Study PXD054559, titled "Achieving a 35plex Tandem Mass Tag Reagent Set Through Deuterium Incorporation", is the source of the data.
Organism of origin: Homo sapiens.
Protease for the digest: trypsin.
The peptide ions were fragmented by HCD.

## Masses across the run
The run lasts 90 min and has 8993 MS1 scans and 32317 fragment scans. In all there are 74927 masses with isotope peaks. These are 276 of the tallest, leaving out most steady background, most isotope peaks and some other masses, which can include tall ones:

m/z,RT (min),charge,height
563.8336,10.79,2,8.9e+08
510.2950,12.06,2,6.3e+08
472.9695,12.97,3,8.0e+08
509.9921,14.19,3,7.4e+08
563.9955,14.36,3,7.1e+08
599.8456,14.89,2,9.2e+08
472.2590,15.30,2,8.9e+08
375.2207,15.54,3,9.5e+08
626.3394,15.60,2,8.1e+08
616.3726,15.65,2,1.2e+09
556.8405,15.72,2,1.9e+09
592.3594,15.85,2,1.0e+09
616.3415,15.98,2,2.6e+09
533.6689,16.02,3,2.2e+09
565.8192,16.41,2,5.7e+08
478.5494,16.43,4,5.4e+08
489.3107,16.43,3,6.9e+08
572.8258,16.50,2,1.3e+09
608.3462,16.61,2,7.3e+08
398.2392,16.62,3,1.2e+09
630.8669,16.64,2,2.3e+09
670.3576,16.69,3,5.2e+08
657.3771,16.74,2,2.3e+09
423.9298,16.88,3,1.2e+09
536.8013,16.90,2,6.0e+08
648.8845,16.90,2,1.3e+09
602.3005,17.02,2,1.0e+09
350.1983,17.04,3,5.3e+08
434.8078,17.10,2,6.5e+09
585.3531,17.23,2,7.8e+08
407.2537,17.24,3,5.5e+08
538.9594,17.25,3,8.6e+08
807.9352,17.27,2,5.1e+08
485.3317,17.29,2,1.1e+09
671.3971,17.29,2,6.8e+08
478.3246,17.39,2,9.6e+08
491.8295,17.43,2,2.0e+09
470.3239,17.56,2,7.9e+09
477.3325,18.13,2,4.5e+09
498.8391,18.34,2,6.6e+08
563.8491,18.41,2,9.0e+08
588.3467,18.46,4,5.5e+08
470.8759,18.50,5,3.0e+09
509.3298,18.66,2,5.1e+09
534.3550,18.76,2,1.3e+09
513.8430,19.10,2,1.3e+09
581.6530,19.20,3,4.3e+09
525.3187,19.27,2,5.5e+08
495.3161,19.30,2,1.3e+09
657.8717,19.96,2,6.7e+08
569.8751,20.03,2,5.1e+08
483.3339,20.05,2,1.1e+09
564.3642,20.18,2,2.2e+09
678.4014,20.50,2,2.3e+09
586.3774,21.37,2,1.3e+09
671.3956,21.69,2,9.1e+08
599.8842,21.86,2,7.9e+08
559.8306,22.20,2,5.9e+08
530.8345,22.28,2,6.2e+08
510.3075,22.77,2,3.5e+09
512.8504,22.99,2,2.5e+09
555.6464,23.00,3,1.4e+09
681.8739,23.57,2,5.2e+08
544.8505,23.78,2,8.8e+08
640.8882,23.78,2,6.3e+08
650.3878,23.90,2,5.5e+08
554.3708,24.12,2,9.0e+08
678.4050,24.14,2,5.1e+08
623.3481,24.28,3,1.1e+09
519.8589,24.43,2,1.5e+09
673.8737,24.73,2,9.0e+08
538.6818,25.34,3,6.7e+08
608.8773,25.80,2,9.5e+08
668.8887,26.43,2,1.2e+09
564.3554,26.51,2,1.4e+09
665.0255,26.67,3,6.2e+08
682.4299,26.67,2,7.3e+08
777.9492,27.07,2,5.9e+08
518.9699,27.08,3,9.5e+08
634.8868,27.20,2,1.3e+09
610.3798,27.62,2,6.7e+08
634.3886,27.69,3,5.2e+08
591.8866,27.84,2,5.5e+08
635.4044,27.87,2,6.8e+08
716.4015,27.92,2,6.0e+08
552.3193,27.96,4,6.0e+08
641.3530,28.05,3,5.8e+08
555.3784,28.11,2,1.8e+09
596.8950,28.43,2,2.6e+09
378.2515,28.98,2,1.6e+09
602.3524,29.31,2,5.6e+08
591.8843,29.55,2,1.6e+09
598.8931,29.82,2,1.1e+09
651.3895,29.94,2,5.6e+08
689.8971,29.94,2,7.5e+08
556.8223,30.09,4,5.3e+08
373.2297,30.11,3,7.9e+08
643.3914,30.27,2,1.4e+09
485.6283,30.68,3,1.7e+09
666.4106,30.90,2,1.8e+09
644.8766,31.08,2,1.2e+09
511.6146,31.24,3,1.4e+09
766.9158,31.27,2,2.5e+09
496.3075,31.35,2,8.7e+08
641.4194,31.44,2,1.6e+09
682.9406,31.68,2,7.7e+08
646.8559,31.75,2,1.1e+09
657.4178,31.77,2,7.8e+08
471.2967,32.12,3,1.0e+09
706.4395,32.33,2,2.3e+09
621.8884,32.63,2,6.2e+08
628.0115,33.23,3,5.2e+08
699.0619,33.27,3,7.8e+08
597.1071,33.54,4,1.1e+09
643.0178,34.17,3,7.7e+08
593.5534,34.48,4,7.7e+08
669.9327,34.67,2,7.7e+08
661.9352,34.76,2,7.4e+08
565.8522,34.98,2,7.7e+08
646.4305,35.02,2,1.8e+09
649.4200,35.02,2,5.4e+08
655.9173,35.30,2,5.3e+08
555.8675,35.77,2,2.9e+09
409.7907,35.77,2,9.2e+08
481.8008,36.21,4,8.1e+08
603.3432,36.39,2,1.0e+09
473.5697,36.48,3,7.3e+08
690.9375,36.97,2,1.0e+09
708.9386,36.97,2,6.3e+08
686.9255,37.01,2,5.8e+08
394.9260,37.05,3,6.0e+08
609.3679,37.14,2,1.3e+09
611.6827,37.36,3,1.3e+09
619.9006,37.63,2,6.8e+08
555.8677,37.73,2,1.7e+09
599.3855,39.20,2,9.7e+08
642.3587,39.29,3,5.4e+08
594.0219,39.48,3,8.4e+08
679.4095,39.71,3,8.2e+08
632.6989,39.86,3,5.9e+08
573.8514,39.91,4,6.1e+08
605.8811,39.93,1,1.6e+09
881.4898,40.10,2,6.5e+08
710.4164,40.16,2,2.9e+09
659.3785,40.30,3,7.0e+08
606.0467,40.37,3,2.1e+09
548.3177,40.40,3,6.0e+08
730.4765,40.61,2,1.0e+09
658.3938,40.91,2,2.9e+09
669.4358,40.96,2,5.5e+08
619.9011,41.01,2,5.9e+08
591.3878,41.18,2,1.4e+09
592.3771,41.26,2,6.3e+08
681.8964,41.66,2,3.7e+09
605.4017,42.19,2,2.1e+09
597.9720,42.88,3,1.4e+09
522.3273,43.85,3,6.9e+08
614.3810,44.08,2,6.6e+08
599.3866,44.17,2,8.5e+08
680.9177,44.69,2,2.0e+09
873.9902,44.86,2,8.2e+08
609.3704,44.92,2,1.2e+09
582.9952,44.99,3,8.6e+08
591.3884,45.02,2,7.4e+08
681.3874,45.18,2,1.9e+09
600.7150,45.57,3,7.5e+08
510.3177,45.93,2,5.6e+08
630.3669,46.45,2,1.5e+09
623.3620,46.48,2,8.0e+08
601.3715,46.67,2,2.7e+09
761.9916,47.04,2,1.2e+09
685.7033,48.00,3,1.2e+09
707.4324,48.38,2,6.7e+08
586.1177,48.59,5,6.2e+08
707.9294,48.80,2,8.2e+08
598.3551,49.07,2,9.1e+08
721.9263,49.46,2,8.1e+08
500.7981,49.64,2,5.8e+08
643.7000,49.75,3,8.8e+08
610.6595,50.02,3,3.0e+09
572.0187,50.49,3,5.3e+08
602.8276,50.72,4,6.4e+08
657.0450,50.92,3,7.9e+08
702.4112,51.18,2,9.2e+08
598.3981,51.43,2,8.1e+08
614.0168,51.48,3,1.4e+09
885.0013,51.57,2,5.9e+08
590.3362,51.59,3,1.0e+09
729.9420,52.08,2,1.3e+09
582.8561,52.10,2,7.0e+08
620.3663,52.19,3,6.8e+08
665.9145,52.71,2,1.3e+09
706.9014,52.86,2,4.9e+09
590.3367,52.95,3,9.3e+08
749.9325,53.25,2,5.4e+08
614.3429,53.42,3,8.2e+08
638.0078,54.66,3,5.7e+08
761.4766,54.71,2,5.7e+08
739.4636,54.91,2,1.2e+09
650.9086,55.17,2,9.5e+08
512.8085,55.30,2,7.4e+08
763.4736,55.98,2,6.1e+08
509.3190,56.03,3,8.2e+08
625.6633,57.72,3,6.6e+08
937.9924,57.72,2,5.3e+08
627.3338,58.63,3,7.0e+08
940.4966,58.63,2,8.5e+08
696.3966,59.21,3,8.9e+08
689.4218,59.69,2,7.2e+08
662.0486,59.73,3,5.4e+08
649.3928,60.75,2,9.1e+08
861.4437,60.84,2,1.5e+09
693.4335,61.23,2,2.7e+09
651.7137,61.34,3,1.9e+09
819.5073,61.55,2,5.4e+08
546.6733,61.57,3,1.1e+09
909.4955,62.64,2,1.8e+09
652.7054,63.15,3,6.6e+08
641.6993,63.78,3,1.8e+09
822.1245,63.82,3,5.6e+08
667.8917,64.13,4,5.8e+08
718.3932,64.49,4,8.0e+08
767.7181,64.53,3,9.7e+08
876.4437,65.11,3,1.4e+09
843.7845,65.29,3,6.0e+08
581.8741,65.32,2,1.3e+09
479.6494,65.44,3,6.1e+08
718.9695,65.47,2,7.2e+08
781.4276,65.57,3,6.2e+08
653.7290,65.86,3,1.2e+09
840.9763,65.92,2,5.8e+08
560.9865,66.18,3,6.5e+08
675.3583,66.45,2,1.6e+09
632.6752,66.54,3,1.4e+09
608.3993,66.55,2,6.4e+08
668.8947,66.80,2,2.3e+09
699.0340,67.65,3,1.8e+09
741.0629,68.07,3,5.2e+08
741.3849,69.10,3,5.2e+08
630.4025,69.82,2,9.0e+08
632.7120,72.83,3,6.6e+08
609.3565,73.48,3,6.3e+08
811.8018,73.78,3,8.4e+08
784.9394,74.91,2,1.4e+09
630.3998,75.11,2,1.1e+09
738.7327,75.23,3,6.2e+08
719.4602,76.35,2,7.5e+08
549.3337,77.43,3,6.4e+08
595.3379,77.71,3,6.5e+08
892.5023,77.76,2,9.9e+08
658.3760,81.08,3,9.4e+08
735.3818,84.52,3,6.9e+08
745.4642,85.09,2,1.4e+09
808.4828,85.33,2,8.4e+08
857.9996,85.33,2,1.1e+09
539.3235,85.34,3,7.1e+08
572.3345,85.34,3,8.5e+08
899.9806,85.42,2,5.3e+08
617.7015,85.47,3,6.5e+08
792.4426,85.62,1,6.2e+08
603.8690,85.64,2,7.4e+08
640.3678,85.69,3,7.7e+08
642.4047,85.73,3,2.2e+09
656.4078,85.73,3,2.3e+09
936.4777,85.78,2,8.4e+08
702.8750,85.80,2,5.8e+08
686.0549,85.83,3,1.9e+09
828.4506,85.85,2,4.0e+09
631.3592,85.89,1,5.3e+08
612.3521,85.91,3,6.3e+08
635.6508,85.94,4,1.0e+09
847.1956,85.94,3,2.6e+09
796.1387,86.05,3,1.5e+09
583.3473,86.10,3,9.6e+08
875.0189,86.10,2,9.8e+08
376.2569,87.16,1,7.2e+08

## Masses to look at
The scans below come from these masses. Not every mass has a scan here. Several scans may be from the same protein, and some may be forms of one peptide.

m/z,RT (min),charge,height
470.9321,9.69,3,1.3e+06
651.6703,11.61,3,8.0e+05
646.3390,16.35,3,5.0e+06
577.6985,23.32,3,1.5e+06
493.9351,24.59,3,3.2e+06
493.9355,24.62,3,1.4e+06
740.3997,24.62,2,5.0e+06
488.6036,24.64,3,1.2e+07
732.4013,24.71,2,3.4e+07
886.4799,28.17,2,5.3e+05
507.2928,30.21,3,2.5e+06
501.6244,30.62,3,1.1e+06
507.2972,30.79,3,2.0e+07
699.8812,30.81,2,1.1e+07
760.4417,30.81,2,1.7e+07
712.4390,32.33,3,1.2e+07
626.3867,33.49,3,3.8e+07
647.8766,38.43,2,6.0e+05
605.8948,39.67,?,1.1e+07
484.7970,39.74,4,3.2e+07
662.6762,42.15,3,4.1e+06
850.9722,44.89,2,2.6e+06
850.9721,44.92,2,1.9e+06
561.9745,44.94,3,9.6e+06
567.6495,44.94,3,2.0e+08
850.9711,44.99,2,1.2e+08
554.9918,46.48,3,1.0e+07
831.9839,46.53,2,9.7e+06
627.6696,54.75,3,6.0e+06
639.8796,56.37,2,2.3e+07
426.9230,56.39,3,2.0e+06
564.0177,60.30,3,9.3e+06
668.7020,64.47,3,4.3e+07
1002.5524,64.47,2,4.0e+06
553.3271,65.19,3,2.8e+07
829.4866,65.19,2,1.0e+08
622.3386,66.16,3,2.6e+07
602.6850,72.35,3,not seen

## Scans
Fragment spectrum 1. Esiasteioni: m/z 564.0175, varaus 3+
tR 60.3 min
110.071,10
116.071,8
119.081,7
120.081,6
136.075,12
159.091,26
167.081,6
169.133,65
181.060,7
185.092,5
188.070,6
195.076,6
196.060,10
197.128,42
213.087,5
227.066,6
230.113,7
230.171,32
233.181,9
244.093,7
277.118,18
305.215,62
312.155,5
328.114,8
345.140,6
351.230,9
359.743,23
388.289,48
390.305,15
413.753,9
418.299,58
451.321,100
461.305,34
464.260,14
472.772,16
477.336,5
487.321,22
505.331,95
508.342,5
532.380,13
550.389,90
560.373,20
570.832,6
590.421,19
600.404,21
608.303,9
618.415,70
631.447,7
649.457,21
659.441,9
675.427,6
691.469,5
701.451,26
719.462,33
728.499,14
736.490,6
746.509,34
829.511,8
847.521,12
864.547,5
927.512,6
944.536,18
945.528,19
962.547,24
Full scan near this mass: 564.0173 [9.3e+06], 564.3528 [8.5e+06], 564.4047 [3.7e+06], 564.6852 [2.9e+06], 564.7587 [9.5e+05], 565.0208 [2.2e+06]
Possible peptides: no confident match

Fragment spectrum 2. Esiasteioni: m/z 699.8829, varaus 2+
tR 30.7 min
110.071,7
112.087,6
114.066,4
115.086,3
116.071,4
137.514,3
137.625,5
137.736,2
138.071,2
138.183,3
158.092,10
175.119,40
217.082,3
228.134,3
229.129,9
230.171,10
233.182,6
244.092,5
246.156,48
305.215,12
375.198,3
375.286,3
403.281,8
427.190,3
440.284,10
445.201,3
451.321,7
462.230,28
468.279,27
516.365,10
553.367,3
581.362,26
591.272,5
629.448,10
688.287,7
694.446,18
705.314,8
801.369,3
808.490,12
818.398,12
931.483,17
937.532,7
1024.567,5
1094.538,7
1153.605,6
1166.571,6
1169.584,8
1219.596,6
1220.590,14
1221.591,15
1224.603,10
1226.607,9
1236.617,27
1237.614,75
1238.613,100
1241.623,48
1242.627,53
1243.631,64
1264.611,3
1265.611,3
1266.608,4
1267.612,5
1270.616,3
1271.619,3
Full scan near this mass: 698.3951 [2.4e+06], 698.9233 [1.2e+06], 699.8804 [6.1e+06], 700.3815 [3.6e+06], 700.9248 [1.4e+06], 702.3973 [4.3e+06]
Possible peptides: {"[TMTpro]-YILNESEAR": "very strong"}
From: Transcription factor IIIB 90 kDa subunit (BRF1, Q92994)
Matched peaks: 175.119 = y1; 246.156 = y2; 375.198 = y3; 462.230 = y4; 591.272 = y5; 705.314 = y6; 818.398 = y7; 931.483 = y8; 468.279 = b1; 581.362 = b2; 694.446 = b3; 808.490 = b4; 937.532 = b5; 1024.567 = b6; 1153.605 = b7; 158.092 = y1-NH3; 229.129 = y2-NH3; 445.201 = y4-NH3; 688.287 = y6-NH3; 801.369 = y7-NH3; 440.284 = a1; 553.367 = a2; 112.087 = R-NH3 immonium; 305.215 = whole tag

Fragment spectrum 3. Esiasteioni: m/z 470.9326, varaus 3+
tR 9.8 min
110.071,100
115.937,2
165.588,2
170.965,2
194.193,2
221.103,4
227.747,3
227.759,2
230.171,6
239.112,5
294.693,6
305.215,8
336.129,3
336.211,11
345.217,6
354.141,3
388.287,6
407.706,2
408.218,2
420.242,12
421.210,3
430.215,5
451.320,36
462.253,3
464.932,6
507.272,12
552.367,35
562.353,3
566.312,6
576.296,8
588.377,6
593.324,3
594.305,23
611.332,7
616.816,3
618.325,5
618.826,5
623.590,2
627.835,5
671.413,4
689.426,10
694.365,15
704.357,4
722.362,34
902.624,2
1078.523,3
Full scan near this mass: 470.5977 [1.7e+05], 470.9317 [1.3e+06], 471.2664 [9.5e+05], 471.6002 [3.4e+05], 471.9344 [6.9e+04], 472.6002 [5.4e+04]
Possible peptides: {"[TMTpro]-DSSQHTK[TMTpro]": "very strong"}
From: Heat shock 70 kDa protein 4L (HSPA4L, O95757)
Matched peaks: 451.320 = y1; 552.367 = y2; 689.426 = y3; 345.217 = y3++; 420.242 = b1; 507.272 = b2; 594.305 = b3; 722.362 = b4; 430.215 = b5++; 671.413 = y3-H2O; 336.211 = y3-H2O++; 576.296 = b3-H2O; 704.357 = b4-H2O; 421.210 = b5-H2O++; 566.312 = a3; 694.365 = a4; 464.932 = precursor-H2O+++; 221.103 = int. HT-H2O; 239.112 = int. HT; 110.071 = H immonium; 305.215 = whole tag

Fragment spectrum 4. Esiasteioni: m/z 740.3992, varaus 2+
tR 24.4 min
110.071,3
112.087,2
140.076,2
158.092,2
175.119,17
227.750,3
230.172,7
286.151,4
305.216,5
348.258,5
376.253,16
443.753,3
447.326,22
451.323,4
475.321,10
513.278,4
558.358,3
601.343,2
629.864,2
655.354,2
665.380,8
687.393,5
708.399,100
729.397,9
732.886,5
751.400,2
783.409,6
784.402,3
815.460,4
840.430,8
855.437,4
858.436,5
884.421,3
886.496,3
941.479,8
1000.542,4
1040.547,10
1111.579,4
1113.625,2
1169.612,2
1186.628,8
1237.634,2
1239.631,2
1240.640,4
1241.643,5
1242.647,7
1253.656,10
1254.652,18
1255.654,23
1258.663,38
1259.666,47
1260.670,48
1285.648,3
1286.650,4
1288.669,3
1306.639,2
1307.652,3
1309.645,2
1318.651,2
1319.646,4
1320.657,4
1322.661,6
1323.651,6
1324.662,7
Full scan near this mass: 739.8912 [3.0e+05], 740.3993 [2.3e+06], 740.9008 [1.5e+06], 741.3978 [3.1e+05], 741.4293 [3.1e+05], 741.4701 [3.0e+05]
Possible peptides: {"[TMTpro]-AVM[Oxidation]EQANLQR": "very strong"}
From: Heat shock 70 kDa protein 4L (HSPA4L, O95757)
Matched peaks: 175.119 = y1; 601.343 = y5; 729.397 = y6; 858.436 = y7; 376.253 = b1; 475.321 = b2; 751.400 = b4; 158.092 = y1-NH3; 286.151 = y2-NH3; 513.278 = y4-NH3; 840.430 = y7-H2O; 941.479 = y8-CH4SO; 1040.547 = y9-CH4SO; 558.358 = b3-CH4SO; 815.460 = b5-CH4SO; 886.496 = b6-CH4SO; 1000.542 = b7-CH4SO; 1113.625 = b8-CH4SO; 1288.669 = b9-NH3; 348.258 = a1; 447.326 = a2; 708.399 = precursor-CH4SO++; 112.087 = R-NH3 immonium; 305.216 = whole tag

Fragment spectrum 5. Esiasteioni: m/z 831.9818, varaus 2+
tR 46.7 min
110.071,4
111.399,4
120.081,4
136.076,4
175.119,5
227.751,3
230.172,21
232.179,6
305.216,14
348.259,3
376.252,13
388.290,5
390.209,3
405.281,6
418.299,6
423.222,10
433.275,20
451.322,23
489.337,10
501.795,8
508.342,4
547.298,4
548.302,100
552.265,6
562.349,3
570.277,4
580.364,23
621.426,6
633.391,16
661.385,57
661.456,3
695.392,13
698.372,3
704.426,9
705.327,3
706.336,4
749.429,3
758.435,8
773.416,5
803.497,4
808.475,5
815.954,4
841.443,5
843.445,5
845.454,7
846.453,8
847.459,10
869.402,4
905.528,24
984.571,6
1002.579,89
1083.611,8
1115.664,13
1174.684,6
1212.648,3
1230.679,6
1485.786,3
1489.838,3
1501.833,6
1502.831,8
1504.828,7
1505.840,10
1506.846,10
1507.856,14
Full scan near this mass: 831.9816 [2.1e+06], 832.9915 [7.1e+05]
Possible peptides: {"[TMTpro]-QDLPPLDEK[TMTpro]": "very strong"}
From: Heat shock 70 kDa protein 4L (HSPA4L, O95757)
Matched peaks: 451.322 = y1; 580.364 = y2; 695.392 = y3; 808.475 = y4; 905.528 = y5; 1002.579 = y6; 501.795 = y6++; 1115.664 = y7; 433.275 = b1; 548.302 = b2; 661.385 = b3; 758.435 = b4; 1083.611 = b7; 1212.648 = b8; 562.349 = y2-H2O; 984.571 = y6-H2O; 405.281 = a1; 633.391 = a3; 423.222 = int. DLPP; 552.265 = int. PPLDE; 305.216 = whole tag

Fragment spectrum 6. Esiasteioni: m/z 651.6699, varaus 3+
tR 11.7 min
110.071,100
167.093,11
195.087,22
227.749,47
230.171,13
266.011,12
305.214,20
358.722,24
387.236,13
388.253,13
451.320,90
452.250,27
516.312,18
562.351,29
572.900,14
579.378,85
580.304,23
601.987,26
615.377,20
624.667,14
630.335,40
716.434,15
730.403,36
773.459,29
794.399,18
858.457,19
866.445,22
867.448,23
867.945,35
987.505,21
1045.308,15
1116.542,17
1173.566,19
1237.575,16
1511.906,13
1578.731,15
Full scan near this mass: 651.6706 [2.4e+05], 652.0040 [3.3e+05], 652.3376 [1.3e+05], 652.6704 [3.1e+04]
Possible peptides: {"[TMTpro]-M[Oxidation]QVDQEEGHQK[TMTpro]": "very strong"}
From: Heat shock 70 kDa protein 4L (HSPA4L, O95757)
Matched peaks: 451.320 = y1; 579.378 = y2; 716.434 = y3; 358.722 = y3++; 773.459 = y4; 387.236 = y4++; 452.250 = b1; 580.304 = b2; 794.399 = b4; 1237.575 = b8; 562.351 = y2-NH3; 516.312 = b2-CH4SO; 615.377 = b3-CH4SO; 730.403 = b4-CH4SO; 987.505 = b6-CH4SO; 1116.542 = b7-CH4SO; 1173.566 = b8-CH4SO; 630.335 = precursor-CH4SO+++; 167.093 = int. GH-CO; 195.087 = int. GH; 110.071 = H immonium; 305.214 = whole tag

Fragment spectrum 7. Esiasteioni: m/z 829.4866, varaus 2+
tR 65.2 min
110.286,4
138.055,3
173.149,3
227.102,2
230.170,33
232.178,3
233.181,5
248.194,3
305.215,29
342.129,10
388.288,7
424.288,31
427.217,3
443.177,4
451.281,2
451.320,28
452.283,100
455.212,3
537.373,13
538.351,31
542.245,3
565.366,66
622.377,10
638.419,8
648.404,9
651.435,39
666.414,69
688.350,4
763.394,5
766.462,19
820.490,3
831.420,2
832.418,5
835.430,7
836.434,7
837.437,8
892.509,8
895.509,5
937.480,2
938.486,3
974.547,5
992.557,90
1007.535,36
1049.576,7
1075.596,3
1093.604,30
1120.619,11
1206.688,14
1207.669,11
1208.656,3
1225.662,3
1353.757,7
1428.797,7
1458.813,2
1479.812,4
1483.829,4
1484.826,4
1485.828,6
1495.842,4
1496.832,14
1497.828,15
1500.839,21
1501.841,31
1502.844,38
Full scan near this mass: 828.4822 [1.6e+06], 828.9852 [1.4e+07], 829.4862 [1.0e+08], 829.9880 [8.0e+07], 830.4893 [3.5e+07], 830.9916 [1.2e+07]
Possible peptides: {"[TMTpro]-FITPEDLSK[TMTpro]": "very strong"}
From: Heat shock 70 kDa protein 4L (HSPA4L, O95757)
Matched peaks: 451.320 = y1; 538.351 = y2; 651.435 = y3; 766.462 = y4; 895.509 = y5; 992.557 = y6; 1093.604 = y7; 1206.688 = y8; 452.283 = b1; 565.366 = b2; 666.414 = b3; 892.509 = b5; 1007.535 = b6; 1120.619 = b7; 974.547 = y6-H2O; 1075.596 = y7-H2O; 648.404 = b3-H2O; 424.288 = a1; 537.373 = a2; 638.419 = a3; 227.102 = int. PE; 342.129 = int. PED; 443.177 = int. TPED; 455.212 = int. PEDL; 542.245 = int. PEDLS; 305.215 = whole tag

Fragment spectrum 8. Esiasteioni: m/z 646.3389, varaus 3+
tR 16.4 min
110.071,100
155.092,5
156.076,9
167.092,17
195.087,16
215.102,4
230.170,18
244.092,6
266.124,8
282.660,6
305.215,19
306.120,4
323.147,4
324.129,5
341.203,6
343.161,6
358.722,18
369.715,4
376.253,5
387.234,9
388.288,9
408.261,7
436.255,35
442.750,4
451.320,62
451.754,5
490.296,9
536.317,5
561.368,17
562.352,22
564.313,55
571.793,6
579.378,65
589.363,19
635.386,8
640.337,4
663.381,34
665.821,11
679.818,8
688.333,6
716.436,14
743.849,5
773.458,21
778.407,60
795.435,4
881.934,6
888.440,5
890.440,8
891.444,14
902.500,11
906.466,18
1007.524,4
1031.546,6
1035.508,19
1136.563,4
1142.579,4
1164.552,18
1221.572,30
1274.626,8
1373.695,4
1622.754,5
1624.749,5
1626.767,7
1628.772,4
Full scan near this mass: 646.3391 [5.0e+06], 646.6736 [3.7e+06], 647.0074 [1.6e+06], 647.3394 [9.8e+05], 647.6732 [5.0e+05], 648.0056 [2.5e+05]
Compared with scan 6, the neutral mass is about 15.99 Da lighter. Recurring here: scan 6's y1, y2, y3, y3++, y4 and y4++. Moved by the same mass: that scan's b1 to 436.255, b2 to 564.313, b4 to 778.407, b8 to 1221.572.
Possible peptides: {"[TMTpro]-MQVDQEEGHQK[TMTpro]": "very strong"}
From: Heat shock 70 kDa protein 4L (HSPA4L, O95757)
Matched peaks: 451.320 = y1; 579.378 = y2; 716.436 = y3; 358.722 = y3++; 773.458 = y4; 387.234 = y4++; 902.500 = y5; 451.754 = y5++; 1031.546 = y6; 1274.626 = y8; 1373.695 = y9; 436.255 = b1; 564.313 = b2; 663.381 = b3; 778.407 = b4; 906.466 = b5; 1035.508 = b6; 1164.552 = b7; 1221.572 = b8; 679.818 = b9++; 743.849 = b10++; 561.368 = y2-H2O; 562.352 = y2-NH3; 442.750 = y5-H2O++; 1142.579 = y7-NH3; 571.793 = y7-NH3++; 408.261 = a1; 536.317 = a2; 635.386 = a3; 1136.563 = a7; 640.337 = precursor-H2O+++; 167.092 = int. GH-CO; 195.087 = int. GH; 215.102 = int. VD; 244.092 = int. DQ; 266.124 = int. HQ; 306.120 = int. EGH-H2O; 323.147 = int. GHQ; 324.129 = int. EGH; 343.161 = int. QVD; 110.071 = H immonium; 305.215 = whole tag

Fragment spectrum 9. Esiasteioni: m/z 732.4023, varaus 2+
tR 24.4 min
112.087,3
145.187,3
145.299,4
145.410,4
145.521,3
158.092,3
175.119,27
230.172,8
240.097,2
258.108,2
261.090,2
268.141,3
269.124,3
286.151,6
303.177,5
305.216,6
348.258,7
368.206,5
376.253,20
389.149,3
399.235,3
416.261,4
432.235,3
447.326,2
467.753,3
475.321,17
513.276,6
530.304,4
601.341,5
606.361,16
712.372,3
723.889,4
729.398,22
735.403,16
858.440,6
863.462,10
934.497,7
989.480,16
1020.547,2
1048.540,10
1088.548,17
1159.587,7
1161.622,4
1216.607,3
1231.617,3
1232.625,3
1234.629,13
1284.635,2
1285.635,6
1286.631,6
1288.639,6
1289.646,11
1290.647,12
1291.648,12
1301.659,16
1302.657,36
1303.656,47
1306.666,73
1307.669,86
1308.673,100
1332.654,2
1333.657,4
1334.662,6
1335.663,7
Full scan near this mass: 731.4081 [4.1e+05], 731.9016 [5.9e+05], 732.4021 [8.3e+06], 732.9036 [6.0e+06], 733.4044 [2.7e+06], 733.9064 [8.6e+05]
Relative to scan 4, this peptide measures about 15.99 Da lighter. The peaks in common include scan 4's b1, b2, y1, y5, y6 and y7. Shifted by that mass: that scan's b4 to 735.403.
Possible peptides: {"[TMTpro]-AVMEQANLQR": "very strong"}
From: Heat shock 70 kDa protein 4L (HSPA4L, O95757)
Matched peaks: 175.119 = y1; 303.177 = y2; 416.261 = y3; 530.304 = y4; 601.341 = y5; 729.398 = y6; 858.440 = y7; 989.480 = y8; 1088.548 = y9; 376.253 = b1; 475.321 = b2; 606.361 = b3; 735.403 = b4; 863.462 = b5; 934.497 = b6; 1048.540 = b7; 1161.622 = b8; 158.092 = y1-NH3; 286.151 = y2-NH3; 399.235 = y3-NH3; 513.276 = y4-NH3; 712.372 = y6-NH3; 348.258 = a1; 447.326 = a2; 1020.547 = a7; 723.889 = precursor-NH3++; 389.149 = int. MEQ; 112.087 = R-NH3 immonium; 305.216 = whole tag

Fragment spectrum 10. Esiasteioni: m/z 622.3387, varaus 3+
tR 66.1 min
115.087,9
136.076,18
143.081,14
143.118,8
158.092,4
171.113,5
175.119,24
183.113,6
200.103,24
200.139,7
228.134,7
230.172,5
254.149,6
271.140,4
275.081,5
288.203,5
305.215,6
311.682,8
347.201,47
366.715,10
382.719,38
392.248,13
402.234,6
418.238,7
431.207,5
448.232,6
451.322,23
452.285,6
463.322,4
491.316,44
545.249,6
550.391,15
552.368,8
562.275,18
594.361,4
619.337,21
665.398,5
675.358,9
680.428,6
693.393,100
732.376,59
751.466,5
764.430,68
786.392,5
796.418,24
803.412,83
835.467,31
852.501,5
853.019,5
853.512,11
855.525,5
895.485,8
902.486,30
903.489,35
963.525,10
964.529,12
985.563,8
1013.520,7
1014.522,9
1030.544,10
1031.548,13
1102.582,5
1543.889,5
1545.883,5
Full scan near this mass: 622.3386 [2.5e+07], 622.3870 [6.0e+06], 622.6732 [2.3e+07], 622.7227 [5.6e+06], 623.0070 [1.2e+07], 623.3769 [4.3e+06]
Possible peptides: {"[TMTpro]-SVMAAAQVAGLNC[Carbamidomethyl]LR": "very strong"}
From: Heat shock 70 kDa protein 4L (HSPA4L, O95757)
Matched peaks: 175.119 = y1; 288.203 = y2; 448.232 = y3; 562.275 = y4; 675.358 = y5; 732.376 = y6; 803.412 = y7; 902.486 = y8; 1030.544 = y9; 392.248 = b1; 491.316 = b2; 693.393 = b4; 764.430 = b5; 835.467 = b6; 963.525 = b7; 158.092 = y1-NH3; 431.207 = y3-NH3; 545.249 = y4-NH3; 786.392 = y7-NH3; 1013.520 = y9-NH3; 463.322 = a2; 594.361 = a3; 665.398 = a4; 115.087 = int. AA-CO; 143.081 = int. AA; 143.118 = int. VA-CO; 171.113 = int. VA; 200.103 = int. AQ; 200.139 = int. QV-CO; 228.134 = int. QV; 271.140 = int. AAQ; 275.081 = int. NC[Carbamidomethyl]; 305.215 = whole tag; 964.529 = b7 iso1; 1014.522 = y9-NH3 iso1; 1031.548 = y9 iso1

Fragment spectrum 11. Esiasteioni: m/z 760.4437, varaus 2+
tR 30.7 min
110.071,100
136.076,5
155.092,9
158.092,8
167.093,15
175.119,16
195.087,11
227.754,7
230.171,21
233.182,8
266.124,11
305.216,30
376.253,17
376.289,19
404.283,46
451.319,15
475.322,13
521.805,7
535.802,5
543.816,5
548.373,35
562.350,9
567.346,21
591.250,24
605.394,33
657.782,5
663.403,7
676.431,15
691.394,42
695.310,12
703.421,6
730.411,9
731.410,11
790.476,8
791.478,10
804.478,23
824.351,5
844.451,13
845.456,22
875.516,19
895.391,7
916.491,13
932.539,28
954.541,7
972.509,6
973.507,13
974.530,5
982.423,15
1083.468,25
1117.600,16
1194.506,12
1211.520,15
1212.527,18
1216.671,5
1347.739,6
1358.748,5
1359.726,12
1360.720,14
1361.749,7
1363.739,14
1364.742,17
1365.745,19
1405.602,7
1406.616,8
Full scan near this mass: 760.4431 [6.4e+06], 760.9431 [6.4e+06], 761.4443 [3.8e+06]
Possible peptides: {"[TMTpro]-VYYNAGPK[TMTpro]": "very strong"}
From: Protein SCO2 homolog, mitochondrial (SCO2, O43819)
Matched peaks: 451.319 = y1; 548.373 = y2; 605.394 = y3; 676.431 = y4; 790.476 = y5; 404.283 = b1; 567.346 = b2; 730.411 = b3; 844.451 = b4; 972.509 = b6; 376.289 = a1; 136.076 = Y immonium; 305.216 = whole tag

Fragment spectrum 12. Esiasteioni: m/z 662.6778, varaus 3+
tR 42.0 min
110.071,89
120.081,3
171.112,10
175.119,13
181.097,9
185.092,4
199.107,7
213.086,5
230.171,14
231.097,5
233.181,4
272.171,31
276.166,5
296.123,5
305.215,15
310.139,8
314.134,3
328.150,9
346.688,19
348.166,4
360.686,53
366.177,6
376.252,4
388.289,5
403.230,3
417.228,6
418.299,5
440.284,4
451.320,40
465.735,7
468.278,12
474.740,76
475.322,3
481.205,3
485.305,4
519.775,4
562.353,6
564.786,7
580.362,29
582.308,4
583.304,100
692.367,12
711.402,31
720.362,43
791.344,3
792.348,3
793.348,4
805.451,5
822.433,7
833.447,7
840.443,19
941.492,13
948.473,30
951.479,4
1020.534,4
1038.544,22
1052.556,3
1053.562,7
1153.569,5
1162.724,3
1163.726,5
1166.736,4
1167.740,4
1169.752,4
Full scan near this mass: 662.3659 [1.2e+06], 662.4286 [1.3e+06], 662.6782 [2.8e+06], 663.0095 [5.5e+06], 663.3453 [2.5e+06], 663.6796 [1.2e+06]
Possible peptides: {"[TMTpro]-YDHLDPTEMEK[TMTpro]": "very strong"}
From: Heat shock 70 kDa protein 4L (HSPA4L, O95757)
Matched peaks: 451.320 = y1; 580.362 = y2; 711.402 = y3; 840.443 = y4; 941.492 = y5; 1038.544 = y6; 519.775 = y6++; 1153.569 = y7; 468.278 = b1; 583.304 = b2; 720.362 = b3; 360.686 = b3++; 833.447 = b4; 417.228 = b4++; 948.473 = b5; 474.740 = b5++; 562.353 = y2-H2O; 822.433 = y4-H2O; 1020.534 = y6-H2O; 465.735 = b5-H2O++; 564.786 = b7-H2O++; 440.284 = a1; 692.367 = a3; 805.451 = a4; 171.112 = int. PT-CO; 181.097 = int. PT-H2O; 185.092 = int. DP-CO; 199.107 = int. PT; 213.086 = int. DP; 231.097 = int. TE; 296.123 = int. DPT-H2O; 310.139 = int. PTE-H2O; 314.134 = int. DPT; 328.150 = int. PTE; 366.177 = int. DHL; 481.205 = int. DHLD; 110.071 = H immonium; 305.215 = whole tag

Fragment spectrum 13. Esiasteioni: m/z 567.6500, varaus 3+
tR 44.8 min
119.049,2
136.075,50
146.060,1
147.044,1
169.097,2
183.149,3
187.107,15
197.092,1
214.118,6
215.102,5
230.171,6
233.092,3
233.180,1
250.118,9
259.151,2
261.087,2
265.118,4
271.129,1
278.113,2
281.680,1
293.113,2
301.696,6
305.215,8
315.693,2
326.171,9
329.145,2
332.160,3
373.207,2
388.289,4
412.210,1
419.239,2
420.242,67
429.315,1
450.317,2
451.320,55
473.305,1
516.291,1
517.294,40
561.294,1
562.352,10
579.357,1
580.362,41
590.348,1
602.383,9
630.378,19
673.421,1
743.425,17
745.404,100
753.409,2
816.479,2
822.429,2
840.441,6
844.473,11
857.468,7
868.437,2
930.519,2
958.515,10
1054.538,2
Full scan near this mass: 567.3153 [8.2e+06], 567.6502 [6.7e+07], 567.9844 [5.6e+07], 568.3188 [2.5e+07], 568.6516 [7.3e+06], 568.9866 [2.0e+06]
Possible peptides: {"[TMTpro]-DPIDVNYEK[TMTpro]": "very strong"}
From: Poly [ADP-ribose] polymerase 1 (PARP1, P09874)
Matched peaks: 451.320 = y1; 580.362 = y2; 743.425 = y3; 857.468 = y4; 420.242 = b1; 517.294 = b2; 630.378 = b3; 745.404 = b4; 844.473 = b5; 958.515 = b6; 562.352 = y2-H2O; 281.680 = y2-H2O++; 840.441 = y4-NH3; 1054.538 = y6-NH3; 602.383 = a3; 816.479 = a5; 930.519 = a6; 187.107 = int. DV-CO; 214.118 = int. VN; 215.102 = int. DV; 250.118 = int. NY-CO; 265.118 = int. YE-CO; 278.113 = int. NY; 293.113 = int. YE; 326.171 = int. PID; 329.145 = int. DVN; 136.075 = Y immonium; 305.215 = whole tag

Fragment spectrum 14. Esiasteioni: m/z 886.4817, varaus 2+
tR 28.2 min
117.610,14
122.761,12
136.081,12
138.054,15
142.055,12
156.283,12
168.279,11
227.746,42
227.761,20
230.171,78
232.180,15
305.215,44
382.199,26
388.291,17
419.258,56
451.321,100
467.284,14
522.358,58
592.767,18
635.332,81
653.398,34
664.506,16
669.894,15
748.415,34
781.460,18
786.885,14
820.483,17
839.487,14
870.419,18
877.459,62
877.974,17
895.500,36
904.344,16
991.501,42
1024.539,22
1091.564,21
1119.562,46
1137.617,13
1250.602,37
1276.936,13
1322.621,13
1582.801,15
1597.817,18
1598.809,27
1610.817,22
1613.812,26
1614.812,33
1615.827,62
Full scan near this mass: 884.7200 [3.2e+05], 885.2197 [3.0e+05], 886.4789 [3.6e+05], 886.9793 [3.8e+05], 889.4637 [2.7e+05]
Possible peptides: {"[TMTpro]-NSELENQMAK[TMTpro]": "very strong"}
From: Probable E3 ubiquitin-protein ligase MID2 (MID2, Q9UJV3)
Matched peaks: 451.321 = y1; 522.358 = y2; 653.398 = y3; 781.460 = y4; 895.500 = y5; 1024.539 = y6; 1137.617 = y7; 419.258 = b1; 635.332 = b3; 748.415 = b4; 877.459 = b5; 991.501 = b6; 1119.562 = b7; 1250.602 = b8; 1091.564 = a7; 877.974 = precursor-NH3++; 305.215 = whole tag

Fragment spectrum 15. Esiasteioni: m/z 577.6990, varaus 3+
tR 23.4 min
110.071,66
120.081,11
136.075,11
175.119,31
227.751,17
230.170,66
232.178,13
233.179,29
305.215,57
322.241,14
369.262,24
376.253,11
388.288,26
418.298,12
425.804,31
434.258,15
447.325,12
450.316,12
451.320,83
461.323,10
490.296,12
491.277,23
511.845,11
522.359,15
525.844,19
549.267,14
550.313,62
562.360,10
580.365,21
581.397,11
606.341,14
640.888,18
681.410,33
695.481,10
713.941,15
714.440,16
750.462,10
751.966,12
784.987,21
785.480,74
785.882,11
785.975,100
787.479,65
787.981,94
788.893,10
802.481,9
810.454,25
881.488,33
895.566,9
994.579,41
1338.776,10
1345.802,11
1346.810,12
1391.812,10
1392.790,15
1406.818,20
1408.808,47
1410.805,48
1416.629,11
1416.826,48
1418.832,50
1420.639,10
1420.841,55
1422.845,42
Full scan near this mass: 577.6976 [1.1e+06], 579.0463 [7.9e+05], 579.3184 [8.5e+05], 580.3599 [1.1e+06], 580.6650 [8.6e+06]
Possible peptides: {"[TMTpro]-K[TMTpro]LAETEK[TMTpro]": "very strong"}
From: Rabankyrin-5 (ANKFY1, Q9P2R3) (or a close relative)
Matched peaks: 451.320 = y1; 580.365 = y2; 681.410 = y3; 810.454 = y4; 881.488 = y5; 994.579 = y6; 369.262 = b1++; 425.804 = b2++; 461.323 = b3++; 525.844 = b4++; 640.888 = b6++; 305.215 = whole tag

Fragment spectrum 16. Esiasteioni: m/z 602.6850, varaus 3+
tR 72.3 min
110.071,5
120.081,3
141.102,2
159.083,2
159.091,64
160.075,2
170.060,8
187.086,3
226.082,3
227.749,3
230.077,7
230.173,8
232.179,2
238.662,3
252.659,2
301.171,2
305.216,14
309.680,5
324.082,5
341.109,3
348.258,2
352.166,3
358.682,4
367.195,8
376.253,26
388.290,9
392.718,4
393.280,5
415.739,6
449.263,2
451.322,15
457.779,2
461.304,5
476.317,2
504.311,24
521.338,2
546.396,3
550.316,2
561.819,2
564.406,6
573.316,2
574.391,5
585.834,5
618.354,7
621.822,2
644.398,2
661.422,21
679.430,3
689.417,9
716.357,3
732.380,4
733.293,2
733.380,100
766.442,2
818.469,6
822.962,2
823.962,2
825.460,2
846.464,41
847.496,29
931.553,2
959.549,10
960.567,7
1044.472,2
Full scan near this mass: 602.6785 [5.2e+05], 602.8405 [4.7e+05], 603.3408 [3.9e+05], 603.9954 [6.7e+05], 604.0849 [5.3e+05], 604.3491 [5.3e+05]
Possible peptides: {"[TMTpro]-AQNDLIWN[Ammonia-loss]IK[TMTpro]": "moderate"}
From: Poly [ADP-ribose] polymerase 1 (PARP1, P09874), if the peptide is right
Matched peaks: 451.322 = y1; 564.406 = y2; 661.422 = y3; 847.496 = y4; 376.253 = b1; 504.311 = b2; 618.354 = b3; 733.380 = b4; 846.464 = b5; 959.549 = b6; 546.396 = y2-H2O; 644.398 = y3-NH3; 415.739 = y4-NH3++; 716.357 = b4-NH3; 348.258 = a1; 476.317 = a2; 818.469 = a5; 931.553 = a6; 230.077 = int. ND; 159.091 = W immonium; 305.216 = whole tag

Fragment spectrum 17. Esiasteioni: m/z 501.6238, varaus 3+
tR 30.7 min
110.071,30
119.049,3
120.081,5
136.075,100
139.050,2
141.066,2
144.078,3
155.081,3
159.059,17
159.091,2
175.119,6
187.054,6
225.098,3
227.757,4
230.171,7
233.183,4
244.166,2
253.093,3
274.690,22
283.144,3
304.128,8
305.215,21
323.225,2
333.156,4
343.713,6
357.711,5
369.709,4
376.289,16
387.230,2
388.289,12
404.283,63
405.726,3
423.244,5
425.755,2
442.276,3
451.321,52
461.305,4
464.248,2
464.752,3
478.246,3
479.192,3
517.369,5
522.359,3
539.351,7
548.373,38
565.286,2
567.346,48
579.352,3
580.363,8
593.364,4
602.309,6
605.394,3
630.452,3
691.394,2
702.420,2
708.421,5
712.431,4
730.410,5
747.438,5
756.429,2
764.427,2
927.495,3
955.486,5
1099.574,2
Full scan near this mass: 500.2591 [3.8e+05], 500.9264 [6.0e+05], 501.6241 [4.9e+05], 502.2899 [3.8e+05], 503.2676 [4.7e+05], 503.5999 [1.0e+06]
Relative to scan 11, the neutral mass is about 17.02 Da lighter. The peaks in common include that scan's b1, b2, b3, y1, y2 and y3. Shifted by that mass: that scan's b6 to 955.486.
Possible peptides: {"[TMTpro]-VYYN[Ammonia-loss]AGPK[TMTpro]": "weak"}
From: Protein SCO2 homolog, mitochondrial (SCO2, O43819), if the peptide is right
Matched peaks: 451.321 = y1; 548.373 = y2; 274.690 = y2++; 605.394 = y3; 387.230 = y5++; 1099.574 = y7; 404.283 = b1; 567.346 = b2; 730.410 = b3; 955.486 = b6; 756.429 = y5-NH3; 376.289 = a1; 539.351 = a2; 702.420 = a3; 927.495 = a6; 155.081 = int. GP; 136.075 = Y immonium; 305.215 = whole tag

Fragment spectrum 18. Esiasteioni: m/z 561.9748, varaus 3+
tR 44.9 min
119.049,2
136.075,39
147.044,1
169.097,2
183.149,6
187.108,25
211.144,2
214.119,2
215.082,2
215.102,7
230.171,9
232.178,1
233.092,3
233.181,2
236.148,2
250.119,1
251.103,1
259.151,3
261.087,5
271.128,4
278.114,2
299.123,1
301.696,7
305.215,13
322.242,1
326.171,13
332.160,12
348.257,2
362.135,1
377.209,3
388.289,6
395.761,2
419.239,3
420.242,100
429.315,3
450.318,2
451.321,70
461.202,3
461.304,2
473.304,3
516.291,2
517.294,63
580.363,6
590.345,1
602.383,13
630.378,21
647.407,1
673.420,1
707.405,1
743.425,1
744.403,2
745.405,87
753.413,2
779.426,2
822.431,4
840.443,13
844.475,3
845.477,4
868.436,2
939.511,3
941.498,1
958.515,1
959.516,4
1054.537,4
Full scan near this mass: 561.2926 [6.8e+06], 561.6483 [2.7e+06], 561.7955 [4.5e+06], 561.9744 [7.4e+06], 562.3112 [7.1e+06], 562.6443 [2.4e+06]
Compared with scan 13, this peptide measures about 17.03 Da lighter. Recurring here: scan 13's b1, b2, b3, b4, b5, y1, y2 and y3. Moved by the same mass: that scan's b6 to 941.498, y4 to 840.443.
Possible peptides: {"[TMTpro]-DPIDVN[Ammonia-loss]YEK[TMTpro]": "moderate"}
From: Poly [ADP-ribose] polymerase 1 (PARP1, P09874), if the peptide is right
Matched peaks: 451.321 = y1; 580.363 = y2; 743.425 = y3; 840.443 = y4; 939.511 = y5; 1054.537 = y6; 420.242 = b1; 517.294 = b2; 630.378 = b3; 745.405 = b4; 844.475 = b5; 941.498 = b6; 822.431 = y4-H2O; 602.383 = a3; 183.149 = int. PI-CO; 187.108 = int. DV-CO; 211.144 = int. PI; 215.102 = int. DV; 233.092 = int. N[Ammonia-loss]Y-CO; 261.087 = int. N[Ammonia-loss]Y; 326.171 = int. PID; 136.075 = Y immonium; 305.215 = whole tag

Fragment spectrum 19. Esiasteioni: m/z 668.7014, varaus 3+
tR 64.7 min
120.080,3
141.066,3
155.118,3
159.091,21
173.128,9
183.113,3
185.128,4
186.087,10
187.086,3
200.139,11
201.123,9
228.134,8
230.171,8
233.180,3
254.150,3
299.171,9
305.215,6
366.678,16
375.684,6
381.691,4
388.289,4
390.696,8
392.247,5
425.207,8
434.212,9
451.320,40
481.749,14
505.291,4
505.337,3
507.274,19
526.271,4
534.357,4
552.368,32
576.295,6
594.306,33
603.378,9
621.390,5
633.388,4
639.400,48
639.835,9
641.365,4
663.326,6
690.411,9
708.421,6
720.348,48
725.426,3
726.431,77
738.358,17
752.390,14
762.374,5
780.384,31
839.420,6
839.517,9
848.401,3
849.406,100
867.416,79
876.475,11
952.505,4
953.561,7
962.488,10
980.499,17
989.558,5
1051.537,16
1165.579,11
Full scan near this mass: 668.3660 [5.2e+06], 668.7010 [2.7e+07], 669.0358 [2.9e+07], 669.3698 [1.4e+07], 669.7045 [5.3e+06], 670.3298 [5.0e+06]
Possible peptides: {"[TMTpro]-SDSWSLANLSSTK[TMTpro]": "very strong"}
From: Rabankyrin-5 (ANKFY1, Q9P2R3)
Matched peaks: 451.320 = y1; 552.368 = y2; 639.400 = y3; 726.431 = y4; 839.517 = y5; 953.561 = y6; 392.247 = b1; 507.274 = b2; 594.306 = b3; 780.384 = b4; 867.416 = b5; 980.499 = b6; 1051.537 = b7; 1165.579 = b8; 534.357 = y2-H2O; 621.390 = y3-H2O; 708.421 = y4-H2O; 576.295 = b3-H2O; 762.374 = b4-H2O; 849.406 = b5-H2O; 962.488 = b6-H2O; 752.390 = a4; 839.420 = a5; 952.505 = a6; 173.128 = int. SL-CO; 183.113 = int. SL-H2O; 185.128 = int. LA; 186.087 = int. AN; 200.139 = int. NL-CO; 201.123 = int. SL; 228.134 = int. NL; 299.171 = int. LAN; 159.091 = W immonium; 305.215 = whole tag

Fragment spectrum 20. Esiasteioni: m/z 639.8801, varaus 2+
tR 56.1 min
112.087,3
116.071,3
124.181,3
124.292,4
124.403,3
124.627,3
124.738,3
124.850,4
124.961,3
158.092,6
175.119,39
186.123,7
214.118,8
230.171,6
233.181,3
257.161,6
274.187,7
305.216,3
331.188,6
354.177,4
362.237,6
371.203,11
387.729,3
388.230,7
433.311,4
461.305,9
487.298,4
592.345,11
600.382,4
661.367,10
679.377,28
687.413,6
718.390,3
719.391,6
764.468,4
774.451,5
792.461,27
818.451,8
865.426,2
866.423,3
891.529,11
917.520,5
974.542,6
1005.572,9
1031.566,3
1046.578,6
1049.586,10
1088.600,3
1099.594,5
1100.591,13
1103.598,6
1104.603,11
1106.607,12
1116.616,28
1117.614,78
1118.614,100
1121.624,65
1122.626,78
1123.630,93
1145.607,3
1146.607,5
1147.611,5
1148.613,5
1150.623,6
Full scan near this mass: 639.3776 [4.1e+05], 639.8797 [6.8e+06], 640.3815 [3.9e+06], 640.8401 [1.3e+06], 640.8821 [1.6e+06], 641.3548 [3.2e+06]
Possible peptides: {"[TMTpro]-GVMSLVNVR": "very strong"}
From: Rabankyrin-5 (ANKFY1, Q9P2R3)
Matched peaks: 175.119 = y1; 274.187 = y2; 388.230 = y3; 487.298 = y4; 600.382 = y5; 687.413 = y6; 818.451 = y7; 917.520 = y8; 362.237 = b1; 461.305 = b2; 592.345 = b3; 679.377 = b4; 792.461 = b5; 891.529 = b6; 1005.572 = b7; 158.092 = y1-NH3; 257.161 = y2-NH3; 371.203 = y3-NH3; 661.367 = b4-H2O; 774.451 = b5-H2O; 433.311 = a2; 764.468 = a5; 112.087 = R-NH3 immonium; 305.216 = whole tag

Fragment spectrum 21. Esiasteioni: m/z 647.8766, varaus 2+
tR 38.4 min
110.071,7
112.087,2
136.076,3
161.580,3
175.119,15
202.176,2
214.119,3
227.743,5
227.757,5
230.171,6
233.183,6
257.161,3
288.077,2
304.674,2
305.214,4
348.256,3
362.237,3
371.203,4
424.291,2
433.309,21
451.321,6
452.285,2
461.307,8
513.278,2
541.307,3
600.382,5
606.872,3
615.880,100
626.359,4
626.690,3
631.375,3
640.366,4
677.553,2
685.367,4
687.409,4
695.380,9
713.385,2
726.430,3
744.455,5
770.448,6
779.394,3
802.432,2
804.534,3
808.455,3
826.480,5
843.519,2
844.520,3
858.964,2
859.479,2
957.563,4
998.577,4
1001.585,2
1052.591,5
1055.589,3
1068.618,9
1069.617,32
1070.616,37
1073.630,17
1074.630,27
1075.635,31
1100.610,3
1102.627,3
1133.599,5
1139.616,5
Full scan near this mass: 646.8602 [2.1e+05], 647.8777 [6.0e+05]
Compared with scan 20, this peptide measures about 15.99 Da heavier. The peaks in common include that scan's b1, b2, y1, y5 and y6. Moved by the same mass: scan 20's b4 to 695.380, b5 to 808.455.
Possible peptides: {"[TMTpro]-GVM[Oxidation]SLVNVR": "very strong"}
From: Rabankyrin-5 (ANKFY1, Q9P2R3)
Matched peaks: 175.119 = y1; 600.382 = y5; 687.409 = y6; 362.237 = b1; 461.307 = b2; 695.380 = b4; 808.455 = b5; 257.161 = y2-NH3; 371.203 = y3-NH3; 770.448 = y7-CH4SO; 631.375 = b4-CH4SO; 744.455 = b5-CH4SO; 957.563 = b7-CH4SO; 1102.627 = b8-H2O; 433.309 = a2; 615.880 = precursor-CH4SO++; 112.087 = R-NH3 immonium; 305.214 = whole tag

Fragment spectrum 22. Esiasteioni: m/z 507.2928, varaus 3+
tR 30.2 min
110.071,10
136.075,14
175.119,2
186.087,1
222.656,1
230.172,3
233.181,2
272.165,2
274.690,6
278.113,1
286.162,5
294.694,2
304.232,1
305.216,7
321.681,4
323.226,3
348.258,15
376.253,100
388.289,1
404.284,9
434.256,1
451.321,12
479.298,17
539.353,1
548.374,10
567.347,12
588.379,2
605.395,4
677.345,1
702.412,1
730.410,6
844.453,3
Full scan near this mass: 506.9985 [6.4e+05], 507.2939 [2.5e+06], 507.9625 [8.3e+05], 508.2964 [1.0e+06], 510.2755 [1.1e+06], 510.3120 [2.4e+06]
Same neutral mass as scan 11, in a different charge state and at about the same time. Shared peaks include scan 11's b1, b2, b3, b4, y1, y2 and y3.
Possible peptides: {"[TMTpro]-VYYNAGPK[TMTpro]": "strong"}
From: Protein SCO2 homolog, mitochondrial (SCO2, O43819)
Matched peaks: 451.321 = y1; 548.374 = y2; 274.690 = y2++; 605.395 = y3; 404.284 = b1; 567.347 = b2; 730.410 = b3; 844.453 = b4; 539.353 = a2; 702.412 = a3; 136.075 = Y immonium; 305.216 = whole tag

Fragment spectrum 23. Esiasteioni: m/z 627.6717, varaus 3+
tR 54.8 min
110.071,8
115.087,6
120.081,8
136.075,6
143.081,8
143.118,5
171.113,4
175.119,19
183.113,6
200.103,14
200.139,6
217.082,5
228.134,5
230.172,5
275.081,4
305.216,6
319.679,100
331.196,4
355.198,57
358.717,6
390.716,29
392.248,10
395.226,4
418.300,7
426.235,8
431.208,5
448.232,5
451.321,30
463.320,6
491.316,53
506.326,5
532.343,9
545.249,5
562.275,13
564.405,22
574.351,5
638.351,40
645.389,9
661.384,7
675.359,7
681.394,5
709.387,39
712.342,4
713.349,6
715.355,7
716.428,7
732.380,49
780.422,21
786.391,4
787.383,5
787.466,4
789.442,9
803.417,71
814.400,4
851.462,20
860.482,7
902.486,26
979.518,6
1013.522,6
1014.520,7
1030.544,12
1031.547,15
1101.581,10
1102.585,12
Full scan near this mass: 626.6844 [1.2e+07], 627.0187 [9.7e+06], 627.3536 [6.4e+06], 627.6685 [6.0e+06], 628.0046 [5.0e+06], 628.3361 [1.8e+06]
Relative to scan 10, this peptide measures about 16.00 Da heavier. Shared peaks include scan 10's y1, y3, y4, y5, y6, y7, y8 and y9. Moved by the same mass: scan 10's b4 to 709.387, b5 to 780.422, b6 to 851.462, b7 to 979.518.
Possible peptides: {"[TMTpro]-SVM[Oxidation]AAAQVAGLNC[Carbamidomethyl]LR": "very strong"}
From: Heat shock 70 kDa protein 4L (HSPA4L, O95757)
Matched peaks: 175.119 = y1; 448.232 = y3; 562.275 = y4; 675.359 = y5; 732.380 = y6; 803.417 = y7; 902.486 = y8; 1030.544 = y9; 1101.581 = y10; 392.248 = b1; 491.316 = b2; 638.351 = b3; 709.387 = b4; 780.422 = b5; 851.462 = b6; 979.518 = b7; 431.208 = y3-NH3; 545.249 = y4-NH3; 715.355 = y6-NH3; 786.391 = y7-NH3; 1013.522 = y9-NH3; 574.351 = b3-CH4SO; 645.389 = b4-CH4SO; 716.428 = b5-CH4SO; 787.466 = b6-CH4SO; 463.320 = a2; 681.394 = a4; 115.087 = int. AA-CO; 143.081 = int. AA; 143.118 = int. VA-CO; 171.113 = int. VA; 200.103 = int. AQ; 200.139 = int. QV-CO; 228.134 = int. QV; 275.081 = int. NC[Carbamidomethyl]; 305.216 = whole tag; 1014.520 = y9-NH3 iso1; 1031.547 = y9 iso1; 1102.585 = y10 iso1

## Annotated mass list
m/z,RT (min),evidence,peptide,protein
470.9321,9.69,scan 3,[TMTpro]-DSSQHTK[TMTpro],HSPA4L
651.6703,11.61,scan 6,[TMTpro]-M[Oxidation]QVDQEEGHQK[TMTpro],HSPA4L
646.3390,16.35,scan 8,[TMTpro]-MQVDQEEGHQK[TMTpro],HSPA4L
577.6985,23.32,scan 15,[TMTpro]-K[TMTpro]LAETEK[TMTpro],ANKFY1 (or a close relative)
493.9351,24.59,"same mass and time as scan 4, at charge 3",[TMTpro]-AVM[Oxidation]EQANLQR,HSPA4L
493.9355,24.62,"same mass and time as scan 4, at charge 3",[TMTpro]-AVM[Oxidation]EQANLQR,HSPA4L
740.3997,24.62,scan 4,[TMTpro]-AVM[Oxidation]EQANLQR,HSPA4L
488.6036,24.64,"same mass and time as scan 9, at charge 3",[TMTpro]-AVMEQANLQR,HSPA4L
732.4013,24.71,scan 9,[TMTpro]-AVMEQANLQR,HSPA4L
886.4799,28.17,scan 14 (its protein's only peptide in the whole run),[TMTpro]-NSELENQMAK[TMTpro],MID2 (rests on one peptide)
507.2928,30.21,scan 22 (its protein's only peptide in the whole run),[TMTpro]-VYYNAGPK[TMTpro],SCO2 (rests on one peptide)
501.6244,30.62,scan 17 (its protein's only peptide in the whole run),[TMTpro]-VYYN[Ammonia-loss]AGPK[TMTpro] (uncertain),"SCO2, if the peptide is right (rests on one peptide)"
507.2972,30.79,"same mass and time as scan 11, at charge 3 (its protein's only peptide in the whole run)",[TMTpro]-VYYNAGPK[TMTpro],SCO2 (rests on one peptide)
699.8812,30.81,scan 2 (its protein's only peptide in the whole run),[TMTpro]-YILNESEAR,BRF1 (rests on one peptide)
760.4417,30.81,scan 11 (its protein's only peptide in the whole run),[TMTpro]-VYYNAGPK[TMTpro],SCO2 (rests on one peptide)
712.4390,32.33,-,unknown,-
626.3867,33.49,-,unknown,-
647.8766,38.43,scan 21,[TMTpro]-GVM[Oxidation]SLVNVR,ANKFY1
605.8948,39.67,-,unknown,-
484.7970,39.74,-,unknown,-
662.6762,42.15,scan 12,[TMTpro]-YDHLDPTEMEK[TMTpro],HSPA4L
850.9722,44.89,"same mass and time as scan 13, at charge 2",[TMTpro]-DPIDVNYEK[TMTpro],PARP1
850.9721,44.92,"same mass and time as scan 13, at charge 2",[TMTpro]-DPIDVNYEK[TMTpro],PARP1
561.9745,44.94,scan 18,[TMTpro]-DPIDVN[Ammonia-loss]YEK[TMTpro] (uncertain),"PARP1, if the peptide is right"
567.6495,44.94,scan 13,[TMTpro]-DPIDVNYEK[TMTpro],PARP1
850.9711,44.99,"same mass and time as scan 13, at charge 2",[TMTpro]-DPIDVNYEK[TMTpro],PARP1
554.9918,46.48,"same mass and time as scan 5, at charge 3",[TMTpro]-QDLPPLDEK[TMTpro],HSPA4L
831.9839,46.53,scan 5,[TMTpro]-QDLPPLDEK[TMTpro],HSPA4L
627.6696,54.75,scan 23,[TMTpro]-SVM[Oxidation]AAAQVAGLNC[Carbamidomethyl]LR,HSPA4L
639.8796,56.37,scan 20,[TMTpro]-GVMSLVNVR,ANKFY1
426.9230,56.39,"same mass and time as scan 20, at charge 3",[TMTpro]-GVMSLVNVR,ANKFY1
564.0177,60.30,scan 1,unknown,-
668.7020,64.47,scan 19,[TMTpro]-SDSWSLANLSSTK[TMTpro],ANKFY1
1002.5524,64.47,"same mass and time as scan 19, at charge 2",[TMTpro]-SDSWSLANLSSTK[TMTpro],ANKFY1
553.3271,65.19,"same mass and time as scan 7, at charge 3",[TMTpro]-FITPEDLSK[TMTpro],HSPA4L
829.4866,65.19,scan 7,[TMTpro]-FITPEDLSK[TMTpro],HSPA4L
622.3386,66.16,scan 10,[TMTpro]-SVMAAAQVAGLNC[Carbamidomethyl]LR,HSPA4L
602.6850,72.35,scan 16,[TMTpro]-AQNDLIWN[Ammonia-loss]IK[TMTpro] (uncertain),"PARP1, if the peptide is right"

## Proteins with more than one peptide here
- Scans 3, 4, 5, 6, 7, 8, 9, 10, 12 and 23: 7 peptides of Heat shock 70 kDa protein 4L (HSPA4L, O95757). These scans cover residues 155-169, 186-194, 323-332, 529-539, 642-650, 726-736 and 825-831 of its 839 residues.
- Scans 15, 19, 20 and 21: 3 peptides of Rabankyrin-5 (ANKFY1, Q9P2R3). These scans cover residues 26-32, 90-102 and 157-165 of its 1169 residues. 1 of the peptides could also come from a close relative.